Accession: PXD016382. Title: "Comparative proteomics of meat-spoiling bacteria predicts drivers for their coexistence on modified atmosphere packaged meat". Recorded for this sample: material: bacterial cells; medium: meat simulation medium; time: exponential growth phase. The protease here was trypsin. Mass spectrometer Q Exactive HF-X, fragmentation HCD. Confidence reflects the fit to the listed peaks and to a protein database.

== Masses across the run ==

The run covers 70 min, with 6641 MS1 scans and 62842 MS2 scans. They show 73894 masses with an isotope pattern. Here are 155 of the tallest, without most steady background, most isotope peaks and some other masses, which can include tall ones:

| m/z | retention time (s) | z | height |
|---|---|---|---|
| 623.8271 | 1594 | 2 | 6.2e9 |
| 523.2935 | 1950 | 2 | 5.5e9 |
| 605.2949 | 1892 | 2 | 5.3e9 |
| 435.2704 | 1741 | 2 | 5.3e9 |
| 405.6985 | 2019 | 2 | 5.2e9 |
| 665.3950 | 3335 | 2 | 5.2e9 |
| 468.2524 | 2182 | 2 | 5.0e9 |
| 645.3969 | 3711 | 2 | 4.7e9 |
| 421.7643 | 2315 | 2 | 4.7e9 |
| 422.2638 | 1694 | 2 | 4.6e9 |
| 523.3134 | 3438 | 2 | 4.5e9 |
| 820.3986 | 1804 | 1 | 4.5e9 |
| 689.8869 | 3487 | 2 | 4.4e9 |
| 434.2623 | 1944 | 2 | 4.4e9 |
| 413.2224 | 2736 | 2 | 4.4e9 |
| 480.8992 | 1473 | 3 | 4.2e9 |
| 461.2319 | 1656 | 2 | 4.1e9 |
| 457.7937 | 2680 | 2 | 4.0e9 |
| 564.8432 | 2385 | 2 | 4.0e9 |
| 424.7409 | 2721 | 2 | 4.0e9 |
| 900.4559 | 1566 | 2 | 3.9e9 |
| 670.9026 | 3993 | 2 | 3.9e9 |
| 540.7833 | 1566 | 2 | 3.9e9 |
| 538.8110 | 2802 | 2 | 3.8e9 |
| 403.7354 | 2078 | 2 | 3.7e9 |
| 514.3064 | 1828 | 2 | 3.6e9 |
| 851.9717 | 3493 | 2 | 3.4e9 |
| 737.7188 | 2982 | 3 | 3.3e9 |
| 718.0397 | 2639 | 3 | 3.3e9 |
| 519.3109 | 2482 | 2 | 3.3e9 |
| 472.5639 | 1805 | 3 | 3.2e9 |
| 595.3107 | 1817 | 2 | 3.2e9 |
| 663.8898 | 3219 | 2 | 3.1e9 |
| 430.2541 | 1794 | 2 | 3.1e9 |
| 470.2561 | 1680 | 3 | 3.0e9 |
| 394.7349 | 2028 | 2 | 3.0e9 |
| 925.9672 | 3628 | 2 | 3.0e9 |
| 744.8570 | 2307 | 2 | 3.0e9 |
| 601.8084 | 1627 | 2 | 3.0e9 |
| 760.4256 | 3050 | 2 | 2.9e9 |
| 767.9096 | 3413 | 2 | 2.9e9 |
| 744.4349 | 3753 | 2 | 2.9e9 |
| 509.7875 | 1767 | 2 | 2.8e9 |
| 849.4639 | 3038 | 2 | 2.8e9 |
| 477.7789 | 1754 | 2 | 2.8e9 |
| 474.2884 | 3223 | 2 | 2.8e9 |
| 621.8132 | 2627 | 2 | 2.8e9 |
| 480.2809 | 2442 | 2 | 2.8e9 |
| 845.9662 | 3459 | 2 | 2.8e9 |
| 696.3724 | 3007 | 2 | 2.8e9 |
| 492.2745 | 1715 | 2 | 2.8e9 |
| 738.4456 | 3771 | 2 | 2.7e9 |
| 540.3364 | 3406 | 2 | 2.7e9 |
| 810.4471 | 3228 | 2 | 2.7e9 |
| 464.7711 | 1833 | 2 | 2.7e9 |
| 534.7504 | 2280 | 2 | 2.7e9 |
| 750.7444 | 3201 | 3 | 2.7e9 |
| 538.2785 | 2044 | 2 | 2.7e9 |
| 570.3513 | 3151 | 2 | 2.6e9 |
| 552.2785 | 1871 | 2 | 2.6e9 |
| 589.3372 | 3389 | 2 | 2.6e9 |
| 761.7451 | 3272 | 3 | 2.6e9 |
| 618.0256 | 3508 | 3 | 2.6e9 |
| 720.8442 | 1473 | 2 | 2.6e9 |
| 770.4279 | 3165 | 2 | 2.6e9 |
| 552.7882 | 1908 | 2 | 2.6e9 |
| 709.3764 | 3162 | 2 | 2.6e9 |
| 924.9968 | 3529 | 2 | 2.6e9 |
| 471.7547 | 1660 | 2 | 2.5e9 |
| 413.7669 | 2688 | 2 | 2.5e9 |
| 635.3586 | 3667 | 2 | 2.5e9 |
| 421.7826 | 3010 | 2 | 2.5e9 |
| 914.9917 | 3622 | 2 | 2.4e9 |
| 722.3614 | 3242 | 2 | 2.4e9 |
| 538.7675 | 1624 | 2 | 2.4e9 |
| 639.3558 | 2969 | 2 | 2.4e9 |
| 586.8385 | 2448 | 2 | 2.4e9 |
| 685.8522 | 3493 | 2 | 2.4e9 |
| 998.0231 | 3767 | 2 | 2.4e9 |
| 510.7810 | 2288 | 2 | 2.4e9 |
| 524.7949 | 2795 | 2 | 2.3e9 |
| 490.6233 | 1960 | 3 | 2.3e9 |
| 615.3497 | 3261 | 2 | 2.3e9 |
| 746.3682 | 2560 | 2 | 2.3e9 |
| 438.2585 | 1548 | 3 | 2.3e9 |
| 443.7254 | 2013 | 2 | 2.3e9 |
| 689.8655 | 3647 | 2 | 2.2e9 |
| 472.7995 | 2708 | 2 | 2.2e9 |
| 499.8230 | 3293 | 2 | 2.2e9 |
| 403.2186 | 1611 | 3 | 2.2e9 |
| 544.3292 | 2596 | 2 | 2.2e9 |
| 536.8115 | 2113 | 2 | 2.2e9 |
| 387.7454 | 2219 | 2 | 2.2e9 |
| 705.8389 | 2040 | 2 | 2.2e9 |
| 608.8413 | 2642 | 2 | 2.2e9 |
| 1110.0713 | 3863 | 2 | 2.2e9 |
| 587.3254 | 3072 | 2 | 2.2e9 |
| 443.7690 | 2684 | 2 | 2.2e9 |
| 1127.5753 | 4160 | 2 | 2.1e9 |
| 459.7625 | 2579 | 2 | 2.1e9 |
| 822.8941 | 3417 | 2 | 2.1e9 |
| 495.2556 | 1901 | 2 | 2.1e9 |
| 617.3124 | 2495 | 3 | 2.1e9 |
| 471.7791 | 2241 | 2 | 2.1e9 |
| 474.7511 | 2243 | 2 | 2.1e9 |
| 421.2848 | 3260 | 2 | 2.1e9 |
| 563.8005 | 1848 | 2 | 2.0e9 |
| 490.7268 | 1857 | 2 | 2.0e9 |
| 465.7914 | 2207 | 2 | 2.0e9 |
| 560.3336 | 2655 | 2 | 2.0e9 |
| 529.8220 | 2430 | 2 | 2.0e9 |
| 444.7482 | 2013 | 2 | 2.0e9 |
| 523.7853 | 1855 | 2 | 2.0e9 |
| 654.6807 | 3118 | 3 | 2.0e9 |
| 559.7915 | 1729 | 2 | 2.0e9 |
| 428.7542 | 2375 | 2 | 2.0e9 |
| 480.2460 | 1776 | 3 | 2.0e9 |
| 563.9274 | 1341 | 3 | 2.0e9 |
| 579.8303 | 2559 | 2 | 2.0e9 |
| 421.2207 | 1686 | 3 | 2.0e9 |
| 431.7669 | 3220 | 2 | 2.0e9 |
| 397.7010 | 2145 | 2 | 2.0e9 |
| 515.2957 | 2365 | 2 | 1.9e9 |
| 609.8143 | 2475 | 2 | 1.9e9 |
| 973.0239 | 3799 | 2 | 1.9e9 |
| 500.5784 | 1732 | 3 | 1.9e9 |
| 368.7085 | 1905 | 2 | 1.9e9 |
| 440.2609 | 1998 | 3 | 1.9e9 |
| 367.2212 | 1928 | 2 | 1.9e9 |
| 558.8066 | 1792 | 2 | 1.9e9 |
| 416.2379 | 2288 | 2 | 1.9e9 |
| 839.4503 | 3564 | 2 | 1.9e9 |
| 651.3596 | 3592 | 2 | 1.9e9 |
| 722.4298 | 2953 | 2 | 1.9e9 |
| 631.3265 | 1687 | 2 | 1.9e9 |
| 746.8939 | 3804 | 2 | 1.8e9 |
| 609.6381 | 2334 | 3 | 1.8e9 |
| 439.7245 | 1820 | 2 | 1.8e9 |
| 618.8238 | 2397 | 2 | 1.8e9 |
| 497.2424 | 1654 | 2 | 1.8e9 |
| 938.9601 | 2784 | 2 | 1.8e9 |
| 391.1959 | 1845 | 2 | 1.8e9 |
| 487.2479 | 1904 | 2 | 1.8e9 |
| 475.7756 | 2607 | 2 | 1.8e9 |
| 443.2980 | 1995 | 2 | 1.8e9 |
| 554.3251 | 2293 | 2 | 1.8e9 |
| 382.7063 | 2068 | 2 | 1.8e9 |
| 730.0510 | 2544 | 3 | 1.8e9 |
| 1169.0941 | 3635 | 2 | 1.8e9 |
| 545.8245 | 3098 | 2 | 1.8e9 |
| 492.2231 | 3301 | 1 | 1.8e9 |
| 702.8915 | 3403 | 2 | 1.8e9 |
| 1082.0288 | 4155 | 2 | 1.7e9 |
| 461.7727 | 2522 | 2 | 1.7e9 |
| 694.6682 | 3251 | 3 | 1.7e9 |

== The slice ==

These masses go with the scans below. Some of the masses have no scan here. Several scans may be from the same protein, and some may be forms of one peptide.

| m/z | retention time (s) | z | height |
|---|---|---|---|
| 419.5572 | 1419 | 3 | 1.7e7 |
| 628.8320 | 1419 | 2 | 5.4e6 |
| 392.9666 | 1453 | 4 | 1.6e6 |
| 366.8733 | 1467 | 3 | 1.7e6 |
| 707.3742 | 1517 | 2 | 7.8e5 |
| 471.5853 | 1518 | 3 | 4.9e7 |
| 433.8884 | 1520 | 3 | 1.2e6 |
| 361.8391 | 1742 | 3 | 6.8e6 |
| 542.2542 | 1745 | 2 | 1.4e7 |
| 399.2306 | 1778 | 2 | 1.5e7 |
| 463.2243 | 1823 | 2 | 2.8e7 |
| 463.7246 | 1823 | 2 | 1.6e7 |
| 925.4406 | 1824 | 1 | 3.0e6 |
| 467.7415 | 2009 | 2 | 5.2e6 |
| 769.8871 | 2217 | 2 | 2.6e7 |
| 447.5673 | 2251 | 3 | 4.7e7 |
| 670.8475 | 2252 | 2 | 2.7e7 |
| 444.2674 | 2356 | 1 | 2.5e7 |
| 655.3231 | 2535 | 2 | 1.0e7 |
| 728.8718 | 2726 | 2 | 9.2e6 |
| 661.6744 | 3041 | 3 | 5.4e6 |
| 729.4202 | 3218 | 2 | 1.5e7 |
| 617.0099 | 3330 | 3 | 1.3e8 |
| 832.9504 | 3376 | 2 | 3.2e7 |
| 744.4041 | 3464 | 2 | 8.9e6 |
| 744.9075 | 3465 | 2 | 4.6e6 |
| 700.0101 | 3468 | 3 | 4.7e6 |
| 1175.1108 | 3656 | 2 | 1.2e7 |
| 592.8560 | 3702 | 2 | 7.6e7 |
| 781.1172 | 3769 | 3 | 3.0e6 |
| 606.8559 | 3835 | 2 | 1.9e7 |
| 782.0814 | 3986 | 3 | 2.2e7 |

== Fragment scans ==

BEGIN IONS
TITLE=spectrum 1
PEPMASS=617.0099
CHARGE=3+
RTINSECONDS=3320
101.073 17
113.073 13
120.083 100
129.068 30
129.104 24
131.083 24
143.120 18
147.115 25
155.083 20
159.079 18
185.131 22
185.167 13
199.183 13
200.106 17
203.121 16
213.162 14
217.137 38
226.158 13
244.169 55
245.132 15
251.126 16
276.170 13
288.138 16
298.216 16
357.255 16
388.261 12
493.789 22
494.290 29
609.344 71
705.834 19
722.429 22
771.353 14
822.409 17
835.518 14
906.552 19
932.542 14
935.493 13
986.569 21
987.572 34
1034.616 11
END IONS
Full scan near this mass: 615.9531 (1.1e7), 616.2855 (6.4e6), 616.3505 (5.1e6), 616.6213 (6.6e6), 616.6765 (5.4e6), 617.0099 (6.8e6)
Interpretation: no reliable match

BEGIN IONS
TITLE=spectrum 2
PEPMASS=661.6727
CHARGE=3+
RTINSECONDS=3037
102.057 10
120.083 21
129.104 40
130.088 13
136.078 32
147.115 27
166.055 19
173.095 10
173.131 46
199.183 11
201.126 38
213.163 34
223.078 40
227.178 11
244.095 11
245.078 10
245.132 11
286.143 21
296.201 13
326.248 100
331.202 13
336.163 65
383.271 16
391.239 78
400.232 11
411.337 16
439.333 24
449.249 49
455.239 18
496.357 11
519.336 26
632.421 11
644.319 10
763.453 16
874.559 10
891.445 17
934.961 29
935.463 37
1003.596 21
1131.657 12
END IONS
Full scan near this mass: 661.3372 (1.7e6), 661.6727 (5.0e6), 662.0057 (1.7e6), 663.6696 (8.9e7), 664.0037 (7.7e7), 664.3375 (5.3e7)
Interpretation: ISDEENYQEELLKPFK picked at isotope +1
Certainty: confident, 99%
Other contenders: none
From: Helicase-exonuclease AddAB subunit AddB (addB, A0AAW9K0A0)
Peak labels: y1 (147.115), y3 (391.239), y4 (519.336), y5 (632.421), y7 (874.559), y8 (1003.596), y9 (1131.657), y14++ (891.445), y15++ (934.961), b2 (201.126), y1-H2O (129.104), y1-NH3 (130.088), a2 (173.131), E immonium (102.057), F immonium (120.083), Y immonium (136.078), y15++ iso1 (935.463)

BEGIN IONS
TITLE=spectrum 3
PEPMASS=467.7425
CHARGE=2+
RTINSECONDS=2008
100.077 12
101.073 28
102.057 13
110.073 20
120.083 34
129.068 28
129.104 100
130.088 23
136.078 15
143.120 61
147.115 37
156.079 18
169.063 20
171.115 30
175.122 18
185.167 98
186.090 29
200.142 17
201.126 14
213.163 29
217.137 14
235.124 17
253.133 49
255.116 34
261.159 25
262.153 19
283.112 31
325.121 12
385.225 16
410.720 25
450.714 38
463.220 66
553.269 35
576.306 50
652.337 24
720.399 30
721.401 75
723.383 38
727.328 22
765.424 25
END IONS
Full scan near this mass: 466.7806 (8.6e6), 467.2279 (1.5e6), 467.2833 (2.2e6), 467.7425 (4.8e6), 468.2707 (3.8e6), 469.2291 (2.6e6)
Interpretation: NPFISNDK
Certainty: likely, 75%
Other contenders: none
From: Helicase-exonuclease AddAB subunit AddB (addB, A0AAW9K0A0), if the peptide is right
Peak labels: y1 (147.115), y4 (463.220), y5 (576.306), y7++ (410.720), y1-NH3 (130.088), F immonium (120.083)

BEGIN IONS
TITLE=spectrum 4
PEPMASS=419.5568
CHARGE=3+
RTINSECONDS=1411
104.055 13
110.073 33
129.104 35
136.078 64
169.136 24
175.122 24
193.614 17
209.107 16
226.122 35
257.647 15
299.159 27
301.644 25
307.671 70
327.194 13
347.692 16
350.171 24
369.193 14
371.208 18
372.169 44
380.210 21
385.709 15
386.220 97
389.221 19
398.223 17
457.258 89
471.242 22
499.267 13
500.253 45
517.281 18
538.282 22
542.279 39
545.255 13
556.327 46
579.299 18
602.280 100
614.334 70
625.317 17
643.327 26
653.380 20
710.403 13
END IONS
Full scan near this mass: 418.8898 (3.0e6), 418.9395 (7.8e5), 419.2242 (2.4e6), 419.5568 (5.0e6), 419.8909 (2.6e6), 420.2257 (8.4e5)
Interpretation: YAHVATPQQNK
Certainty: confident, 99%
Other contenders: none
From: DUF4430 domain-containing protein (RAK27_03985, A0AAW9JZR9)
Peak labels: y3 (389.221), y4 (517.281), y5 (614.334), y5++ (307.671), b3 (372.169), b4 (471.242), b5 (542.279), b6 (643.327), y1-H2O (129.104), y3-H2O (371.208), y4-H2O (499.267), y4-NH3 (500.253), y5-NH3++ (299.159), b6-H2O (625.317), internal AH (209.107), internal PQ (226.122), H immonium (110.073), Y immonium (136.078)
Probably co-isolated: RPGSM[Oxidation]GPVAPNR, 3+, precursor 418.89. Ions: y1 (175.122), y3 (386.220), b4 (398.223), y4 (457.258), b5 (545.255), y5 (556.327), b6 (602.280), y6 (653.380), y7 (710.403)

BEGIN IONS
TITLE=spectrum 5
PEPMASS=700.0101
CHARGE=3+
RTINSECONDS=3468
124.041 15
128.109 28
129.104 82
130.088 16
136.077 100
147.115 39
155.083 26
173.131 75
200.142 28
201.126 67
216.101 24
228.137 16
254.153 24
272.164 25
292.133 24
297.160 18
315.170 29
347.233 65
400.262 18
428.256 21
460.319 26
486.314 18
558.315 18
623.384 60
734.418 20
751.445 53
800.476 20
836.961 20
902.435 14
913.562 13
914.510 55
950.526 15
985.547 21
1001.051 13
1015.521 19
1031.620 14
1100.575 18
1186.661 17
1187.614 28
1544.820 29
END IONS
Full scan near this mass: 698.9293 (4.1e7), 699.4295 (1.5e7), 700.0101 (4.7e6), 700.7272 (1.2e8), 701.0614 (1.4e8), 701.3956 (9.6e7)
Interpretation: unidentified

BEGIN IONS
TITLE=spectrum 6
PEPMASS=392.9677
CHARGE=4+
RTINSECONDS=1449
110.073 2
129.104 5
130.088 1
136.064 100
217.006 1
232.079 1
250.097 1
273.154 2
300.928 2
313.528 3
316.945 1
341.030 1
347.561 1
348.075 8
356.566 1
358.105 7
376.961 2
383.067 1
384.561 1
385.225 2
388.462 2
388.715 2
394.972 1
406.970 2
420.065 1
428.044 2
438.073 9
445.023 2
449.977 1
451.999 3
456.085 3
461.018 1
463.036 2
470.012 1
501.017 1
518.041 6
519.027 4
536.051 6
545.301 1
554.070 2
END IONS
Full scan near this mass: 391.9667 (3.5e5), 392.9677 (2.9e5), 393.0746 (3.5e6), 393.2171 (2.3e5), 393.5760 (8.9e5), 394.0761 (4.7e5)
Interpretation: RIDHTC[Carbamidomethyl]LKPEATK
Certainty: possible, 60%
Other contenders: none
From: Deoxyribose-phosphate aldolase (deoC, A0AAW9K315), if the peptide is right
Peak labels: y5 (545.301), y5++ (273.154), b3 (385.225), y1-NH3 (130.088), parent-H2O++++ (388.462), H immonium (110.073), parent-H2O++++ iso1 (388.715)

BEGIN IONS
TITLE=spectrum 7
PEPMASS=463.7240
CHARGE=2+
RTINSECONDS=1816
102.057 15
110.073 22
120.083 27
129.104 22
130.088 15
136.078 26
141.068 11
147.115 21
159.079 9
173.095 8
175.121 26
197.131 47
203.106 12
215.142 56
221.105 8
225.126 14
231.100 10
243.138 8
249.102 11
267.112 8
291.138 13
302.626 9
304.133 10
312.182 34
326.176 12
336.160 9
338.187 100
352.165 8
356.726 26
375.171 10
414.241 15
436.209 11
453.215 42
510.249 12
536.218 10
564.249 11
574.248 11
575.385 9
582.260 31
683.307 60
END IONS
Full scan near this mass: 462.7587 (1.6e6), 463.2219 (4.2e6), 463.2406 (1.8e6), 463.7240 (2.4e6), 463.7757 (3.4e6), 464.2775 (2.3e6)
Interpretation: ELTEDYR picked at isotope +1
Certainty: confident, 99%
Other contenders: none
From: Hypoxanthine phosphoribosyltransferase (hpt, A0AAW9K9H2)
Peak labels: y1 (175.121), y2 (338.187), y3 (453.215), y4 (582.260), y5 (683.307), b2 (243.138), y4-H2O (564.249), b2-H2O (225.126), b3-H2O (326.176), a1 (102.057), a2 (215.142), internal TE-CO (203.106), internal TE (231.100), Y immonium (136.078)

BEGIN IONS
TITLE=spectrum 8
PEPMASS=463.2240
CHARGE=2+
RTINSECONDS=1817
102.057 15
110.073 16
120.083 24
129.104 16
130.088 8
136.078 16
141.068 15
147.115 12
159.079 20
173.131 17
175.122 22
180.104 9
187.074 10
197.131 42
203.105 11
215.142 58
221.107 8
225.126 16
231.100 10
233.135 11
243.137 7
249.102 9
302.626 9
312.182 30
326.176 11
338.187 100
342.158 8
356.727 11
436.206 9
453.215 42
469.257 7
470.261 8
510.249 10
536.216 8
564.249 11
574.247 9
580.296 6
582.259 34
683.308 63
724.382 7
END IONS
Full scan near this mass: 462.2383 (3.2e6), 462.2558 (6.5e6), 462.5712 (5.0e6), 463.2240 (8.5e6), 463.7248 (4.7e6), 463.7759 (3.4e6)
Interpretation: ELTEDYR
Certainty: probable, 90%
Other contenders: none
From: Hypoxanthine phosphoribosyltransferase (hpt, A0AAW9K9H2)
Peak labels: y1 (175.122), y2 (338.187), y3 (453.215), y4 (582.259), y5 (683.308), y5++ (342.158), b2 (243.137), y4-H2O (564.249), b2-H2O (225.126), b3-H2O (326.176), a1 (102.057), a2 (215.142), internal TE-CO (203.105), internal TE (231.100), Y immonium (136.078)

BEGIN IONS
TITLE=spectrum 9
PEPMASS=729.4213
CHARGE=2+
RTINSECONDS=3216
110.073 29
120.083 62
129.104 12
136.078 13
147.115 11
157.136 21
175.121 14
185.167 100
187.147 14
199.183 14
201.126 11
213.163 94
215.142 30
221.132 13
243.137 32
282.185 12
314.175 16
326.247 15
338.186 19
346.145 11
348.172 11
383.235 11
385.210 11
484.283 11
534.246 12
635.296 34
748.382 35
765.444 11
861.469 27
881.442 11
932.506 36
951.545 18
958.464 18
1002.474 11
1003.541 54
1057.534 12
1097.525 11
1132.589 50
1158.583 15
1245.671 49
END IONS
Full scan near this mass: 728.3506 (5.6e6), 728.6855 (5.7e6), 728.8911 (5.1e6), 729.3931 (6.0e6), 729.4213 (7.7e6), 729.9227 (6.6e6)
Interpretation: VIIEAALLTEEEK
Certainty: confident, 99%
Other contenders: none
From: Deoxyribose-phosphate aldolase (deoC, A0AAW9K315)
Peak labels: y1 (147.115), y4 (534.246), y5 (635.296), y6 (748.382), y7 (861.469), y8 (932.506), y9 (1003.541), y10 (1132.589), y11 (1245.671), b2 (213.163), b3 (326.247), y1-H2O (129.104), a2 (185.167), internal LT-CO (187.147), internal LT (215.142), internal IE (243.137), internal IEA (314.175), internal IEAA (385.210)

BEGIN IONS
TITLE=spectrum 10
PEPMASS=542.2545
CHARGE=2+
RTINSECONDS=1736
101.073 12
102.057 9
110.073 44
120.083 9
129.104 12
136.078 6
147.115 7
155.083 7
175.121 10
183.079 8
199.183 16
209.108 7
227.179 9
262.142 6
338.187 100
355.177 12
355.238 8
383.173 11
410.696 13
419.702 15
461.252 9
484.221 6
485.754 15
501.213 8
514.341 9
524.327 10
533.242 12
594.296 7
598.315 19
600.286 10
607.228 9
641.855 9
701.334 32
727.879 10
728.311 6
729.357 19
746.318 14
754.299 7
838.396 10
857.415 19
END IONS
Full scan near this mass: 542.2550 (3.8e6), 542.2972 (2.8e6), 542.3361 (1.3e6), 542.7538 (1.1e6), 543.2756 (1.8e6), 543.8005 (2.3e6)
Interpretation: SSAHTFDYR
Certainty: confident, 99%
Other contenders: none
From: Helicase-exonuclease AddAB subunit AddB (addB, A0AAW9K0A0)
Peak labels: y1 (175.121), y2 (338.187), y4 (600.286), y5 (701.334), y6 (838.396), y6++ (419.702), b4 (383.173), b5 (484.221), b7 (746.318), y6-H2O++ (410.696), b7-H2O (728.311), a4 (355.177), internal AH (209.108), internal HTFD (501.213), H immonium (110.073), F immonium (120.083), Y immonium (136.078)
Probably co-isolated: ILQMHANTR, 2+, precursor 542.30. Ions: b2 (227.179), b3 (355.238), y4 (461.252), y5 (598.315), y6 (729.357), y7 (857.415)

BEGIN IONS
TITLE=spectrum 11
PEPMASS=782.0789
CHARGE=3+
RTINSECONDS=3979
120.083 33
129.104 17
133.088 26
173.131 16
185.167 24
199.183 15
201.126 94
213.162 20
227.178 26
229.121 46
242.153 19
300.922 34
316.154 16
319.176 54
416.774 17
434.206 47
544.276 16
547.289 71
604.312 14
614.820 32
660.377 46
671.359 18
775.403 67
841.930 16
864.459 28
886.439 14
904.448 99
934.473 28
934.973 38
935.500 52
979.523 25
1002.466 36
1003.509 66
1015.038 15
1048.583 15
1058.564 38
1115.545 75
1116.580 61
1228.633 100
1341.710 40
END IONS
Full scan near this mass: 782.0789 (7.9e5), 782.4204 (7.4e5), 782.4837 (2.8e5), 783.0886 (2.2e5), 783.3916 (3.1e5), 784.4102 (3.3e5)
Interpretation: DLSASAADRDIIIVEDIIDSGR
Certainty: confident, 99%
Other contenders: none
From: Hypoxanthine phosphoribosyltransferase (hpt, A0AAW9K9H2)
Peak labels: y3 (319.176), y4 (434.206), y5 (547.289), y6 (660.377), y7 (775.403), y8 (904.448), y9 (1003.509), y18++ (979.523), y19++ (1015.038), y20++ (1058.564), b2 (229.121), b3 (316.154), b10 (1002.466), b11 (1115.545), b12 (1228.633), b12++ (614.820), b13 (1341.710), b13++ (671.359), y8-H2O (886.439), a2 (201.126), internal IV-CO (185.167), internal II-CO (199.183), internal IV (213.162), internal II (227.178)

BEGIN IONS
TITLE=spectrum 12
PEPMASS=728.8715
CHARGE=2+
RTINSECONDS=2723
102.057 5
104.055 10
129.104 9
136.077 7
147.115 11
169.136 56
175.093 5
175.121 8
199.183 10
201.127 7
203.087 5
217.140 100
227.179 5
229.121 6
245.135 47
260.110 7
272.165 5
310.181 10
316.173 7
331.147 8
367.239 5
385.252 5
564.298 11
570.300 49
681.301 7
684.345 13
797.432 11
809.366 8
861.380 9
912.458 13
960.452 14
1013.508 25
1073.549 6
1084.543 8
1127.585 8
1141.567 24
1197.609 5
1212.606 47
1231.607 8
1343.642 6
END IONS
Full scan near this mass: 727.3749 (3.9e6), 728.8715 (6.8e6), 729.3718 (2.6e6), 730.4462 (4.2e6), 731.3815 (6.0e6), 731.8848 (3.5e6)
Interpretation: IMAGATDLNPYYK
Certainty: confident, 99%
Other contenders: none
From: Helicase-exonuclease AddAB subunit AddB (addB, A0AAW9K0A0)
Peak labels: y1 (147.115), y2 (310.181), y4 (570.300), y5 (684.345), y6 (797.432), y7 (912.458), y8 (1013.508), y9 (1084.543), y10 (1141.567), y11 (1212.606), y12 (1343.642), b2 (245.135), b3 (316.173), y1-H2O (129.104), a2 (217.140), internal MA-CO (175.093), internal DL-CO (201.127), internal MA (203.087), internal DL (229.121), internal MAG (260.110), internal MAGA (331.147), M immonium (104.055), Y immonium (136.077)

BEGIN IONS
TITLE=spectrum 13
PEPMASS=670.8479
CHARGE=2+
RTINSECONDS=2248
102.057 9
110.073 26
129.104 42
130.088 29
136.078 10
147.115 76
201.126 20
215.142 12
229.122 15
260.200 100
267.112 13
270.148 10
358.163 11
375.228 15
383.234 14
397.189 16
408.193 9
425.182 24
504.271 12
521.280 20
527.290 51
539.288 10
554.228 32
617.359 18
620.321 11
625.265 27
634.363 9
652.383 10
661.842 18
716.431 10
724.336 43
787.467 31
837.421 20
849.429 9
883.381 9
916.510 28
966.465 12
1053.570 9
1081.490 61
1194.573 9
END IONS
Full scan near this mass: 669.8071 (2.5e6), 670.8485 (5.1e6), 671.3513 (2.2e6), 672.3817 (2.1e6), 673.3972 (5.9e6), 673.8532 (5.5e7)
Interpretation: TGEHEAVLEDLK
Certainty: confident, 99%
Other contenders: none
From: Deoxyribose-phosphate aldolase (deoC, A0AAW9K315)
Peak labels: y1 (147.115), y2 (260.200), y3 (375.228), y4 (504.271), y5 (617.359), y6 (716.431), y7 (787.467), y8 (916.510), y9 (1053.570), y9++ (527.290), y11++ (620.321), b4 (425.182), b5 (554.228), b6 (625.265), b7 (724.336), b8 (837.421), b9 (966.465), b10 (1081.490), b11 (1194.573), y1-H2O (129.104), y1-NH3 (130.088), a4 (397.189), parent-H2O++ (661.842), internal DL-CO (201.126), internal DL (229.122), internal EH (267.112), internal LED (358.163), E immonium (102.057), H immonium (110.073)

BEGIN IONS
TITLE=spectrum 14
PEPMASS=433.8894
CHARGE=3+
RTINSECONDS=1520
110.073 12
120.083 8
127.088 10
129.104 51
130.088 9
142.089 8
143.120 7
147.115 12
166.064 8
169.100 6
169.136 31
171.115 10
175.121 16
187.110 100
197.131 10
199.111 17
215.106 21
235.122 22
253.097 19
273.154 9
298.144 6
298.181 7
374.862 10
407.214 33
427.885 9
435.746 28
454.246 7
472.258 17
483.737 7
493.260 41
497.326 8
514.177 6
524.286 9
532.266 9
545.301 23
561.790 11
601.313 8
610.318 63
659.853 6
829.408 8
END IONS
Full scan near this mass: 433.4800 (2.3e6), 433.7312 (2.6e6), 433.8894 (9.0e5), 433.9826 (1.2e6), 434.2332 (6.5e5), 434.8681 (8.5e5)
Interpretation: DHTC[Carbamidomethyl]LKPEATK
Certainty: likely, 80%
Other contenders: none
From: Deoxyribose-phosphate aldolase (deoC, A0AAW9K315), if the peptide is right
Peak labels: y1 (147.115), y5 (545.301), y5++ (273.154), y9++ (524.286), b2 (253.097), b4 (514.177), y1-H2O (129.104), y1-NH3 (130.088), parent-H2O+++ (427.885), H immonium (110.073)

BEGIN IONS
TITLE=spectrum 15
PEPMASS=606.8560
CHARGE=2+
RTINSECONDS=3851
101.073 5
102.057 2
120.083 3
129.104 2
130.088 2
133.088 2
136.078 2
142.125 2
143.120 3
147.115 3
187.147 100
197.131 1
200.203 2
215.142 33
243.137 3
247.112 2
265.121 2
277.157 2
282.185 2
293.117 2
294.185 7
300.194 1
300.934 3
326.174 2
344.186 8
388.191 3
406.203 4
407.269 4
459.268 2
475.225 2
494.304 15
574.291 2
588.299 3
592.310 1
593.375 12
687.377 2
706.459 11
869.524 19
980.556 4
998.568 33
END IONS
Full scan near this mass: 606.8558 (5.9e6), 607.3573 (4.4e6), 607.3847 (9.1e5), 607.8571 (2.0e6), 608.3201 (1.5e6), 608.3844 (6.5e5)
Interpretation: TLEYLVSLFK
Certainty: confident, 99%
Other contenders: none
From: Hypoxanthine phosphoribosyltransferase (hpt, A0AAW9K9H2)
Peak labels: y1 (147.115), y2 (294.185), y3 (407.269), y4 (494.304), y5 (593.375), y6 (706.459), y7 (869.524), y8 (998.568), b2 (215.142), b3 (344.186), y1-H2O (129.104), y1-NH3 (130.088), y2-NH3 (277.157), y8-H2O (980.556), b2-H2O (197.131), b3-H2O (326.174), a2 (187.147), internal LE (243.137), internal EY-CO (265.121), internal LVS-H2O (282.185), internal EY (293.117), internal LVS (300.194), internal LEY-H2O (388.191), internal LEY (406.203), E immonium (102.057), F immonium (120.083), Y immonium (136.078)

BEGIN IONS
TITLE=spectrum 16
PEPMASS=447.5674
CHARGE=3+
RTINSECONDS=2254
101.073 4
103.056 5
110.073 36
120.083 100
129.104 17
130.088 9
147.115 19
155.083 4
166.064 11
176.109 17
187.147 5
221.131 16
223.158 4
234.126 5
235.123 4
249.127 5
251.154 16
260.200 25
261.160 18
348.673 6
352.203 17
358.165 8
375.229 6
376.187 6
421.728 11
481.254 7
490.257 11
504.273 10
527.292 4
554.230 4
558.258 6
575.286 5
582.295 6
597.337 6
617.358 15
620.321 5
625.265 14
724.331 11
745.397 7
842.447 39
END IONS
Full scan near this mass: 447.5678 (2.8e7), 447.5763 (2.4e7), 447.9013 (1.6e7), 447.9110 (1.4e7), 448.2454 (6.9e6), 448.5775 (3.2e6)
The same neutral mass as scan 13, at another charge and at about the same time. The peaks in common include scan 13's b7, y1, y2, y3, y4, y5, y9++ and y11++.
Interpretation: TGEHEAVLEDLK
Certainty: confident, 99%
Other contenders: none
From: Deoxyribose-phosphate aldolase (deoC, A0AAW9K315)
Peak labels: y1 (147.115), y2 (260.200), y3 (375.229), y4 (504.273), y5 (617.358), y9++ (527.292), y11++ (620.321), b5 (554.230), b6 (625.265), b7 (724.331), y1-H2O (129.104), y1-NH3 (130.088), internal LED (358.165), H immonium (110.073)
Probably co-isolated: FTIHPGIQADGGK, 3+, precursor 447.58. Ions: b2 (249.127), y3 (261.160), y4 (376.187), y6 (575.286), y8 (745.397), y9 (842.447)

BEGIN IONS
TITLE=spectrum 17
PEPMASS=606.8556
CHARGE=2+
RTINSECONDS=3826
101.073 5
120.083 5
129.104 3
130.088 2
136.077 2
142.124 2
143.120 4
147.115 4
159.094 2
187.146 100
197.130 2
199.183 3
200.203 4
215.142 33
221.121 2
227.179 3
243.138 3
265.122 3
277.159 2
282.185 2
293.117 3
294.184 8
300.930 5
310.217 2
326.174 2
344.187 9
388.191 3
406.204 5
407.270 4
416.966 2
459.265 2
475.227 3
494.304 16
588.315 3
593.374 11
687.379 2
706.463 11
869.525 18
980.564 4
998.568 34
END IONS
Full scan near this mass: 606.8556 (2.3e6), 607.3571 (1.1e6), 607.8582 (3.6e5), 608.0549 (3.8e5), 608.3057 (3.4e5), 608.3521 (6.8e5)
Same precursor as scan 15 and at about the same time. Recurring here: that scan's y1, y2, y3, y4, y5, y6, y7 and y8.
Interpretation: TLEYLVSLFK
Certainty: confident, 99%
Other contenders: none
From: Hypoxanthine phosphoribosyltransferase (hpt, A0AAW9K9H2)
Peak labels: y1 (147.115), y2 (294.184), y3 (407.270), y4 (494.304), y5 (593.374), y6 (706.463), y7 (869.525), y8 (998.568), b2 (215.142), b3 (344.187), y1-H2O (129.104), y1-NH3 (130.088), y2-NH3 (277.159), y8-H2O (980.564), b2-H2O (197.130), b3-H2O (326.174), a2 (187.146), internal LE (243.138), internal EY-CO (265.122), internal EY (293.117), internal LEY-H2O (388.191), internal LEY (406.204), F immonium (120.083), Y immonium (136.077)

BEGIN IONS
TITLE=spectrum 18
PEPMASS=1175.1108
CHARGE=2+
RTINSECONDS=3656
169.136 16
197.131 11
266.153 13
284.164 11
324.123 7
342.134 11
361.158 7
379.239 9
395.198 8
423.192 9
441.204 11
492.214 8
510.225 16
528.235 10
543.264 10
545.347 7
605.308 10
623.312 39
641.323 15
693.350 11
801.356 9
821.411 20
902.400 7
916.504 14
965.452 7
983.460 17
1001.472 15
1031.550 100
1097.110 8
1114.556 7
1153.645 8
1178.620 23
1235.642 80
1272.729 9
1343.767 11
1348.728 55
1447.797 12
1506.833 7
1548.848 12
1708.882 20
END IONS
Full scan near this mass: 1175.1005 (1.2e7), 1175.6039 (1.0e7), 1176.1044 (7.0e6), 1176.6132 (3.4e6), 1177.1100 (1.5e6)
Interpretation: EDPVSIC[Carbamidomethyl]TVIGFPLGANTTETK
Certainty: probable, 90%
Other contenders: none
From: Deoxyribose-phosphate aldolase (deoC, A0AAW9K315)
Peak labels: y6 (693.350), y8 (821.411), y10 (1031.550), y11 (1178.620), y12 (1235.642), y13 (1348.728), y14 (1447.797), y15 (1548.848), y16 (1708.882), b3 (342.134), b4 (441.204), b5 (528.235), b6 (641.323), b7 (801.356), b8 (902.400), b9 (1001.472), b10 (1114.556), b3-H2O (324.123), b4-H2O (423.192), b5-H2O (510.225), b6-H2O (623.312), b9-H2O (983.460), internal PV-CO (169.136), internal PV (197.131), internal PVS-H2O (266.153), internal PVS (284.164), internal SIC[Carbamidomethyl] (361.158)
Probably co-isolated: AEETSPDLYASVDLVVDKLER, 2+, precursor 1175.11. Ions: y4 (545.347), y11 (1272.729), y12 (1343.767), y13 (1506.833)

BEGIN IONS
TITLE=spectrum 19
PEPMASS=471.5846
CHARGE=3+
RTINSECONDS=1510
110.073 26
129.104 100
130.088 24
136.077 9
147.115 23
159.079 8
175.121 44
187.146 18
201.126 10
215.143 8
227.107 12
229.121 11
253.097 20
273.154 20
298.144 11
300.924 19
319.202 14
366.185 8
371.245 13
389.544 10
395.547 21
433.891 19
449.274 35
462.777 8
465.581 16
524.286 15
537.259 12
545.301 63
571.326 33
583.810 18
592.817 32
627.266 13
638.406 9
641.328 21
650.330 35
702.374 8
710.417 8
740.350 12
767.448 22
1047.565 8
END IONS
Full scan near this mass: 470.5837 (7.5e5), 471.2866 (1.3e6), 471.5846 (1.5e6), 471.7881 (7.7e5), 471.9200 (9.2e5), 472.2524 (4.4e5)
Interpretation: IDHTC[Carbamidomethyl]LKPEATK
Certainty: confident, 99%
Other contenders: none
From: Deoxyribose-phosphate aldolase (deoC, A0AAW9K315)
Peak labels: y1 (147.115), y3 (319.202), y5 (545.301), y5++ (273.154), y9 (1047.565), y9++ (524.286), y10++ (592.817), y10+++ (395.547), y11++ (650.330), y11+++ (433.891), b2 (229.121), b3 (366.185), b5 (627.266), b6 (740.350), y1-H2O (129.104), y1-NH3 (130.088), y10-H2O++ (583.810), y11-H2O++ (641.328), a2 (201.126), parent-H2O+++ (465.581), internal PE (227.107), internal DH (253.097), internal PEA (298.144), H immonium (110.073)

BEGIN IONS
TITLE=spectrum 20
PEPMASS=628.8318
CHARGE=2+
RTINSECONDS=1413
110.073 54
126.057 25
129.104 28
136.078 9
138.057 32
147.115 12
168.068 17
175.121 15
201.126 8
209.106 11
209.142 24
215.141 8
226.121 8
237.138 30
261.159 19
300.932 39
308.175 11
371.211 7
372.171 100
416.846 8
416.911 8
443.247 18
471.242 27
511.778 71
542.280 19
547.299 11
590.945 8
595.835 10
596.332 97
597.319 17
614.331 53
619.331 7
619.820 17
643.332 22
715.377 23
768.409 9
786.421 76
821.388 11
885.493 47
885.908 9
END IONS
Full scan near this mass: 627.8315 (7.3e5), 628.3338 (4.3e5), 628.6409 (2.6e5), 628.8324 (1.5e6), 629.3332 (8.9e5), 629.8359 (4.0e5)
The same neutral mass as scan 4, at another charge and at about the same time. The peaks in common include that scan's b3, b4, b5, b6 and y5.
Interpretation: YAHVATPQQNK
Certainty: confident, 99%
Other contenders: none
From: DUF4430 domain-containing protein (RAK27_03985, A0AAW9JZR9)
Peak labels: y1 (147.115), y2 (261.159), y5 (614.331), y6 (715.377), y7 (786.421), y8 (885.493), y8++ (443.247), y9++ (511.778), y10++ (547.299), b3 (372.171), b4 (471.242), b5 (542.280), b6 (643.332), y1-H2O (129.104), y3-H2O (371.211), y7-H2O (768.409), parent-H2O++ (619.820), internal AH (209.106), internal HV-CO (209.142), internal PQ (226.121), internal HV (237.138), internal AHV (308.175), H immonium (110.073), Y immonium (136.078)

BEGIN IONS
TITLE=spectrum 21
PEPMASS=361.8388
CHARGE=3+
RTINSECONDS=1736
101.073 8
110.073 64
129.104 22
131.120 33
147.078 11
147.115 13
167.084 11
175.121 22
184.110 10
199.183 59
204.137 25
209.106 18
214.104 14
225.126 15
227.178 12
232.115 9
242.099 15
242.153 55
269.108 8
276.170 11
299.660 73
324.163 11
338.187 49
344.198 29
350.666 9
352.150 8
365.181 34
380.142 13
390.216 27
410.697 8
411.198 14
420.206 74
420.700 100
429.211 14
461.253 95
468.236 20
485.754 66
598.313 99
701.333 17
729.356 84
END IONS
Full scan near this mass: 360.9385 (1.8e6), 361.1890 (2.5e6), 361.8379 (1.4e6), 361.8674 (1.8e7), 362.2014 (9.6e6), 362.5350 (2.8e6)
Same neutral mass as scan 10, at another charge and at about the same time. Recurring here: scan 10's y1, y2 and y5.
Interpretation: SSAHTFDYR
Certainty: probable, 90%
Other contenders: none
From: Helicase-exonuclease AddAB subunit AddB (addB, A0AAW9K0A0)
Peak labels: y1 (175.121), y2 (338.187), y5 (701.333), y6-H2O++ (410.697), a2 (147.078), H immonium (110.073)

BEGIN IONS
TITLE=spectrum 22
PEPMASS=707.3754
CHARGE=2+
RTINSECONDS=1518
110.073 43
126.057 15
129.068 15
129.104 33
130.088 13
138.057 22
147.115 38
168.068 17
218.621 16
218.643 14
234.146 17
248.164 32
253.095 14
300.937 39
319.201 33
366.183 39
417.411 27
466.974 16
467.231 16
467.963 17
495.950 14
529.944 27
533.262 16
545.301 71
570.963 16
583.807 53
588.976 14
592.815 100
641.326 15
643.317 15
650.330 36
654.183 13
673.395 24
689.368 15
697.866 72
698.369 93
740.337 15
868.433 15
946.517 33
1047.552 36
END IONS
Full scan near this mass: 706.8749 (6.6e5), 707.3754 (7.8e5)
Interpretation: IDHTC[Carbamidomethyl]LKPEATK picked at isotope +1
Certainty: confident, 99%
Other contenders: none
From: Deoxyribose-phosphate aldolase (deoC, A0AAW9K315)
Peak labels: y1 (147.115), y2 (248.164), y3 (319.201), y5 (545.301), y6 (673.395), y8 (946.517), y9 (1047.552), y10++ (592.815), y11++ (650.330), b3 (366.183), b4 (467.231), y1-H2O (129.104), y1-NH3 (130.088), y10-H2O++ (583.807), y11-H2O++ (641.326), parent-H2O++ (697.866), parent-NH3++ (698.369), internal DH (253.095), H immonium (110.073)

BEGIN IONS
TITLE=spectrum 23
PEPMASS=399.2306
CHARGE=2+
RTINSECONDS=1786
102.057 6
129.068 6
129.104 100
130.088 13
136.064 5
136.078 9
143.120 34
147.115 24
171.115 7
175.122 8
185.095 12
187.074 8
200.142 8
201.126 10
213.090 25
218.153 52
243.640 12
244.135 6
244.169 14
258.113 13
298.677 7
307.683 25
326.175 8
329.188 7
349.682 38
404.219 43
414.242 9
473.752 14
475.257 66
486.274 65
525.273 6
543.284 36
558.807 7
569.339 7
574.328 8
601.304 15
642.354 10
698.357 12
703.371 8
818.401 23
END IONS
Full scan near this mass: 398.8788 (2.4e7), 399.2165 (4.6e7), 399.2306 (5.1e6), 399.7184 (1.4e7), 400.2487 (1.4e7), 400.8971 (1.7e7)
Interpretation: VEPIDPK
Certainty: possible, 55%
Other contenders: none
From: Helicase-exonuclease AddAB subunit AddB (addB, A0AAW9K0A0), if the peptide is right
Peak labels: y1 (147.115), y2 (244.169), y5 (569.339), b3 (326.175), y1-NH3 (130.088), a2 (201.126)

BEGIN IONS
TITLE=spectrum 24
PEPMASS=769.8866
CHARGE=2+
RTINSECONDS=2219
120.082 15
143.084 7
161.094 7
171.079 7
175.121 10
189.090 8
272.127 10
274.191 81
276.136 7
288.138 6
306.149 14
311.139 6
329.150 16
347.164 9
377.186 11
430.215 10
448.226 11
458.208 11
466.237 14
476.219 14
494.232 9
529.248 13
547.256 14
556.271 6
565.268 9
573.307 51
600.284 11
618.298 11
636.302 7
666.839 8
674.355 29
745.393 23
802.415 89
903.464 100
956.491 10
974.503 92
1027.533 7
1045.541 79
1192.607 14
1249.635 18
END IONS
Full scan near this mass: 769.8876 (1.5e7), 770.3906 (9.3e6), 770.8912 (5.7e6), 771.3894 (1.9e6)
Interpretation: TSTGFAATGATPSDVR
Certainty: confident, 99%
Other contenders: none
From: Deoxyribose-phosphate aldolase (deoC, A0AAW9K315)
Peak labels: y1 (175.121), y2 (274.191), y5 (573.307), y6 (674.355), y7 (745.393), y8 (802.415), y9 (903.464), y10 (974.503), y11 (1045.541), y12 (1192.607), y13 (1249.635), b2 (189.090), b4 (347.164), b5 (494.232), b6 (565.268), b7 (636.302), y10-H2O (956.491), y11-H2O (1027.533), y14-H2O++ (666.839), b2-H2O (171.079), b3-H2O (272.127), b4-H2O (329.150), b5-H2O (476.219), b6-H2O (547.256), b7-H2O (618.298), a2 (161.094), a5 (466.237), internal AA (143.084), internal GFA (276.136), internal TGF-H2O (288.138), internal TGF (306.149), internal TGFA (377.186), F immonium (120.082)

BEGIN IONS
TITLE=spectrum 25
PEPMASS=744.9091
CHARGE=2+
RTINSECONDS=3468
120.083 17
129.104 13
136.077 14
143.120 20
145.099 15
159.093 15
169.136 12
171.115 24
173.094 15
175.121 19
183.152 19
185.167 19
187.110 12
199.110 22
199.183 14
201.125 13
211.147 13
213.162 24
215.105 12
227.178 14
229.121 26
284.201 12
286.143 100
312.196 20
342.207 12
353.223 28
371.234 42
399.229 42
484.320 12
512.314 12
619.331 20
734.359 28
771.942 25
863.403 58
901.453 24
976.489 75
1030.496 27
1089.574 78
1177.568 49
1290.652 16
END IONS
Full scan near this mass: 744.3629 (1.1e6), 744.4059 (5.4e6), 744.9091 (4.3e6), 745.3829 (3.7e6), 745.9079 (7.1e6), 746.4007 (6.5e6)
Interpretation: LDGILLEDEAMLR picked at isotope +1
Certainty: confident, 99%
Other contenders: none
From: Helicase-exonuclease AddAB subunit AddB (addB, A0AAW9K0A0)
Peak labels: y1 (175.121), y5 (619.331), y6 (734.359), y7 (863.403), y8 (976.489), y9 (1089.574), b2 (229.121), b3 (286.143), b4 (399.229), b5 (512.314), a2 (201.125), a4 (371.234), a5 (484.320), internal GI-CO (143.120), internal GI (171.115), internal IL-CO (199.183), internal IL (227.178), internal GIL (284.201)

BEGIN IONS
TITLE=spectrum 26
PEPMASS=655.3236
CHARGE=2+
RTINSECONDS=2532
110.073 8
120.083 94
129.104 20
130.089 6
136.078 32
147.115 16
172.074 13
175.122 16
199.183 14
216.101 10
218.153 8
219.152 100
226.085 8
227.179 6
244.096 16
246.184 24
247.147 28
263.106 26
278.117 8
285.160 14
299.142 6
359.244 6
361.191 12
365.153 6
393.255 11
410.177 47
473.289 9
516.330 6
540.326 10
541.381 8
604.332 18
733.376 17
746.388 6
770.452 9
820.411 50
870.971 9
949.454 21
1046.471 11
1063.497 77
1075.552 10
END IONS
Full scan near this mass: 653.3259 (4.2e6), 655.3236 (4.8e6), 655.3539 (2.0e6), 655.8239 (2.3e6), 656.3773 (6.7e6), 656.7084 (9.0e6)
Interpretation: FVNESEMNALR
Certainty: confident, 99%
Other contenders: none
From: Helicase-exonuclease AddAB subunit AddB (addB, A0AAW9K0A0)
Peak labels: y1 (175.122), y3 (359.244), y4 (473.289), y5 (604.332), y6 (733.376), y7 (820.411), y8 (949.454), y9 (1063.497), b2 (247.147), b3 (361.191), y9-NH3 (1046.471), a2 (219.152), internal NE-CO (216.101), internal NE-H2O (226.085), internal NE (244.096), F immonium (120.083)

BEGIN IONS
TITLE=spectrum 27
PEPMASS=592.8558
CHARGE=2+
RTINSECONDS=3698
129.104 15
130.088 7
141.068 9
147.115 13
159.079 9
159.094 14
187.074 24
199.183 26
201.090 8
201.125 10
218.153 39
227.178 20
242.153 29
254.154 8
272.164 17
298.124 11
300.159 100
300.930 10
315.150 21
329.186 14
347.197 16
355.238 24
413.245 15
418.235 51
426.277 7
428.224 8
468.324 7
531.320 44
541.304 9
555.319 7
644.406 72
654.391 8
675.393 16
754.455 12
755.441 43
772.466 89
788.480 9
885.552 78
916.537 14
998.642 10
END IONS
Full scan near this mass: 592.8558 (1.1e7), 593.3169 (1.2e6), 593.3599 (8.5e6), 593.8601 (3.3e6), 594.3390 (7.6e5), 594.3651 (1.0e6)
Interpretation: ADILQLIAEAK
Certainty: confident, 99%
Other contenders: none
From: Deoxyribose-phosphate aldolase (deoC, A0AAW9K315)
Peak labels: y1 (147.115), y2 (218.153), y3 (347.197), y4 (418.235), y5 (531.320), y6 (644.406), y7 (772.466), y8 (885.552), y9 (998.642), b2 (187.074), b3 (300.159), b4 (413.245), b5 (541.304), b6 (654.391), y1-H2O (129.104), y1-NH3 (130.088), y2-NH3 (201.125), y3-H2O (329.186), y7-H2O (754.455), y7-NH3 (755.441), a2 (159.079), a3 (272.164), internal IL-CO (199.183), internal AE (201.090), internal IL (227.178), internal LQ (242.153), internal ILQ (355.238), internal QLIA (426.277), internal ILQL (468.324)

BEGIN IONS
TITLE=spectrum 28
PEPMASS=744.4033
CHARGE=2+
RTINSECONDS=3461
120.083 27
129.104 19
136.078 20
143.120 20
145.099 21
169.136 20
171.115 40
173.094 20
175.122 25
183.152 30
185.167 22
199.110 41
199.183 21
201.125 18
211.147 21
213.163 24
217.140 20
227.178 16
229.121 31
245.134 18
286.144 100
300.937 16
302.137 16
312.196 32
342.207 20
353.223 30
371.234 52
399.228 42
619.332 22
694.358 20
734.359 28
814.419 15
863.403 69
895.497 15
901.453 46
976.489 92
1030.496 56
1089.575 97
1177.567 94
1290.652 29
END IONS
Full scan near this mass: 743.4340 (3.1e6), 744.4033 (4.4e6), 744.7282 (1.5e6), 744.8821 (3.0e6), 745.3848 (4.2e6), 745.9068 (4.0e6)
Interpretation: LDGILLEDEAMLR
Certainty: confident, 99%
Other contenders: none
From: Helicase-exonuclease AddAB subunit AddB (addB, A0AAW9K0A0)
Peak labels: y1 (175.122), y5 (619.332), y6 (734.359), y7 (863.403), y8 (976.489), y9 (1089.575), b2 (229.121), b3 (286.144), b4 (399.228), a2 (201.125), a4 (371.234)
Probably co-isolated: TPIFESYELFSR, 2+, precursor 744.88. Ions: b2 (199.110), b3 (312.196), y6 (814.419), y7 (901.453), y8 (1030.496), y9 (1177.567), y10 (1290.652)

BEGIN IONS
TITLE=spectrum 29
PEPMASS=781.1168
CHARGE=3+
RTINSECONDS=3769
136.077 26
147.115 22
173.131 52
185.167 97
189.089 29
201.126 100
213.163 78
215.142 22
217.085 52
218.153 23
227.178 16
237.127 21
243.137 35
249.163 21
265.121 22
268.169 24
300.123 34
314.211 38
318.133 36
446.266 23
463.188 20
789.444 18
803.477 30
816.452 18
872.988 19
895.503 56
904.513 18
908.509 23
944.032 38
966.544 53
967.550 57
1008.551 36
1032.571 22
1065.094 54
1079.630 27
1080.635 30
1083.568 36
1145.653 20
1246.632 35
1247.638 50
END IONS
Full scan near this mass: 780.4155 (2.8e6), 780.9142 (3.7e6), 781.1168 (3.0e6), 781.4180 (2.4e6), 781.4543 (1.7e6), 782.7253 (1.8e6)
Interpretation: VIIEAALLTEEEKIVAC[Carbamidomethyl]QLAK
Certainty: probable, 90%
Other contenders: none
From: Deoxyribose-phosphate aldolase (deoC, A0AAW9K315)
Peak labels: y1 (147.115), y2 (218.153), y7 (789.444), y14++ (816.452), y15++ (872.988), y16++ (908.509), y17++ (944.032), y18++ (1008.551), y19++ (1065.094), b2 (213.163), y2-NH3 (201.126), y3-NH3 (314.211), a2 (185.167)

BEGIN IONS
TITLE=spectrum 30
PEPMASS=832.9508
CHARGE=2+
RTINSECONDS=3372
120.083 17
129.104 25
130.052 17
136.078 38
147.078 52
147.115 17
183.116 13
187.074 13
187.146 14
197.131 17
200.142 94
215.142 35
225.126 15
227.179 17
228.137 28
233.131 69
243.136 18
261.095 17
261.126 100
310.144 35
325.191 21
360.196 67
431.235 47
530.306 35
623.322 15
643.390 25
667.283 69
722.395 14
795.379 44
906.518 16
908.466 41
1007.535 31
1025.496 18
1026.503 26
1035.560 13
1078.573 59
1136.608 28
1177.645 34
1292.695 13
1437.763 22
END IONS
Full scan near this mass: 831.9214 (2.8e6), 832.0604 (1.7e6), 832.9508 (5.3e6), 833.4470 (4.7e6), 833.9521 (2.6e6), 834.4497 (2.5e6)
Interpretation: NLPYVAVLKPEMYQ
Certainty: confident, 99%
Other contenders: none
From: Hypoxanthine phosphoribosyltransferase (hpt, A0AAW9K9H2)
Peak labels: y1 (147.078), y2 (310.144), y5 (667.283), y6 (795.379), y7 (908.466), y8 (1007.535), y9 (1078.573), y10 (1177.645), y12 (1437.763), b2 (228.137), b3 (325.191), y1-NH3 (130.052), a2 (200.142), internal PY-CO (233.131), internal EM (261.095), internal PY (261.126), internal PYV (360.196), internal PYVA (431.235), internal PYVAV (530.306), internal PYVAVL (643.390), Y immonium (136.078)

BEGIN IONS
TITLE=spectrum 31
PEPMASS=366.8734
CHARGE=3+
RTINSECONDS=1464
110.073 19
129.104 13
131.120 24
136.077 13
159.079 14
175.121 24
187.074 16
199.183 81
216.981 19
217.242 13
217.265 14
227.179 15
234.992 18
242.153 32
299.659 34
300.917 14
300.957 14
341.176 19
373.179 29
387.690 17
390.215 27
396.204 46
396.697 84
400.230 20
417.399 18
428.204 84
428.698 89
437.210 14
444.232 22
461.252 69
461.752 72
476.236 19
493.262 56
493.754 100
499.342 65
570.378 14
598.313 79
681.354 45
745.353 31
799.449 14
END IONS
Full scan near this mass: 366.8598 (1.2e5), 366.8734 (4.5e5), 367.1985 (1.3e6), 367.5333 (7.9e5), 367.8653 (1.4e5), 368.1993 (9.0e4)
Interpretation: unidentified

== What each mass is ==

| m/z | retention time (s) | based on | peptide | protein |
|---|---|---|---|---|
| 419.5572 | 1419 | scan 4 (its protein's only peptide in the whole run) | YAHVATPQQNK | DUF4430 domain-containing protein (A0AAW9JZR9) (rests on one peptide) |
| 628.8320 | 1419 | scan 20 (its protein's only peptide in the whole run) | YAHVATPQQNK | DUF4430 domain-containing protein (A0AAW9JZR9) (rests on one peptide) |
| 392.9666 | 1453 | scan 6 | RIDHTC[Carbamidomethyl]LKPEATK (uncertain) | deoC, if the peptide is right |
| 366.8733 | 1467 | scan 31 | unlabelled | - |
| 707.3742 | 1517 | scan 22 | IDHTC[Carbamidomethyl]LKPEATK picked at isotope +1 | deoC |
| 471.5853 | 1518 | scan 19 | IDHTC[Carbamidomethyl]LKPEATK | deoC |
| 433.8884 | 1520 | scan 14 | DHTC[Carbamidomethyl]LKPEATK (uncertain) | deoC, if the peptide is right |
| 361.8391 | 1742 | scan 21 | SSAHTFDYR | addB |
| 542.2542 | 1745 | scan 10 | SSAHTFDYR | addB |
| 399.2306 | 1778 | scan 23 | VEPIDPK (uncertain) | addB, if the peptide is right |
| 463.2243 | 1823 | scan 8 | ELTEDYR | hpt |
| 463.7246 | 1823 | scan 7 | ELTEDYR picked at isotope +1 | hpt |
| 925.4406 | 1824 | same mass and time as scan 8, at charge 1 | ELTEDYR | hpt |
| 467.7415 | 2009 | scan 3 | NPFISNDK (uncertain) | addB, if the peptide is right |
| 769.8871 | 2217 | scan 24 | TSTGFAATGATPSDVR | deoC |
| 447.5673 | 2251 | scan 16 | TGEHEAVLEDLK | deoC |
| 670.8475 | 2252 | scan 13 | TGEHEAVLEDLK | deoC |
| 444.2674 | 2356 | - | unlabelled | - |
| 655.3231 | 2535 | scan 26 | FVNESEMNALR | addB |
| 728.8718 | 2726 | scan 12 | IMAGATDLNPYYK | addB |
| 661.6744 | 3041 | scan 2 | ISDEENYQEELLKPFK picked at isotope +1 | addB |
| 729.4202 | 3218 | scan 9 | VIIEAALLTEEEK | deoC |
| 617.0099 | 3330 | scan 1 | unlabelled | - |
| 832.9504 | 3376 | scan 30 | NLPYVAVLKPEMYQ | hpt |
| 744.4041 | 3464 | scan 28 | LDGILLEDEAMLR | addB |
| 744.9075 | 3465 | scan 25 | LDGILLEDEAMLR picked at isotope +1 | addB |
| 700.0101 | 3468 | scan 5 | unlabelled | - |
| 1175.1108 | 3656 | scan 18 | EDPVSIC[Carbamidomethyl]TVIGFPLGANTTETK | deoC |
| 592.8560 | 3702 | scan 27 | ADILQLIAEAK | deoC |
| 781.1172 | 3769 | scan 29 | VIIEAALLTEEEKIVAC[Carbamidomethyl]QLAK | deoC |
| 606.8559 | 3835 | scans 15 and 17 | TLEYLVSLFK | hpt |
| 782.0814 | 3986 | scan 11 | DLSASAADRDIIIVEDIIDSGR | hpt |

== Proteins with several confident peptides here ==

- Scans 2, 10, 12, 21, 25, 26 and 28: 5 peptides of Helicase-exonuclease AddAB subunit AddB (addB, A0AAW9K0A0). These scans cover residues 1005-1013, 1062-1090, 1120-1130 and 1144-1156 of its 1206 residues. Scans 3 and 23 may belong here too.
- Scans 7, 8, 11, 15, 17 and 30: 4 peptides of Hypoxanthine phosphoribosyltransferase (hpt, A0AAW9K9H2). These scans cover residues 26-32, 85-116 and 166-179 of its 179 residues.
- Scans 9, 13, 16, 18, 19, 22, 24, 27 and 29: 7 peptides of Deoxyribose-phosphate aldolase (deoC, A0AAW9K315). These scans cover residues 7-29, 52-73, 99-110, 124-144 and 153-168 of its 216 residues. Scans 6 and 14 may belong here too.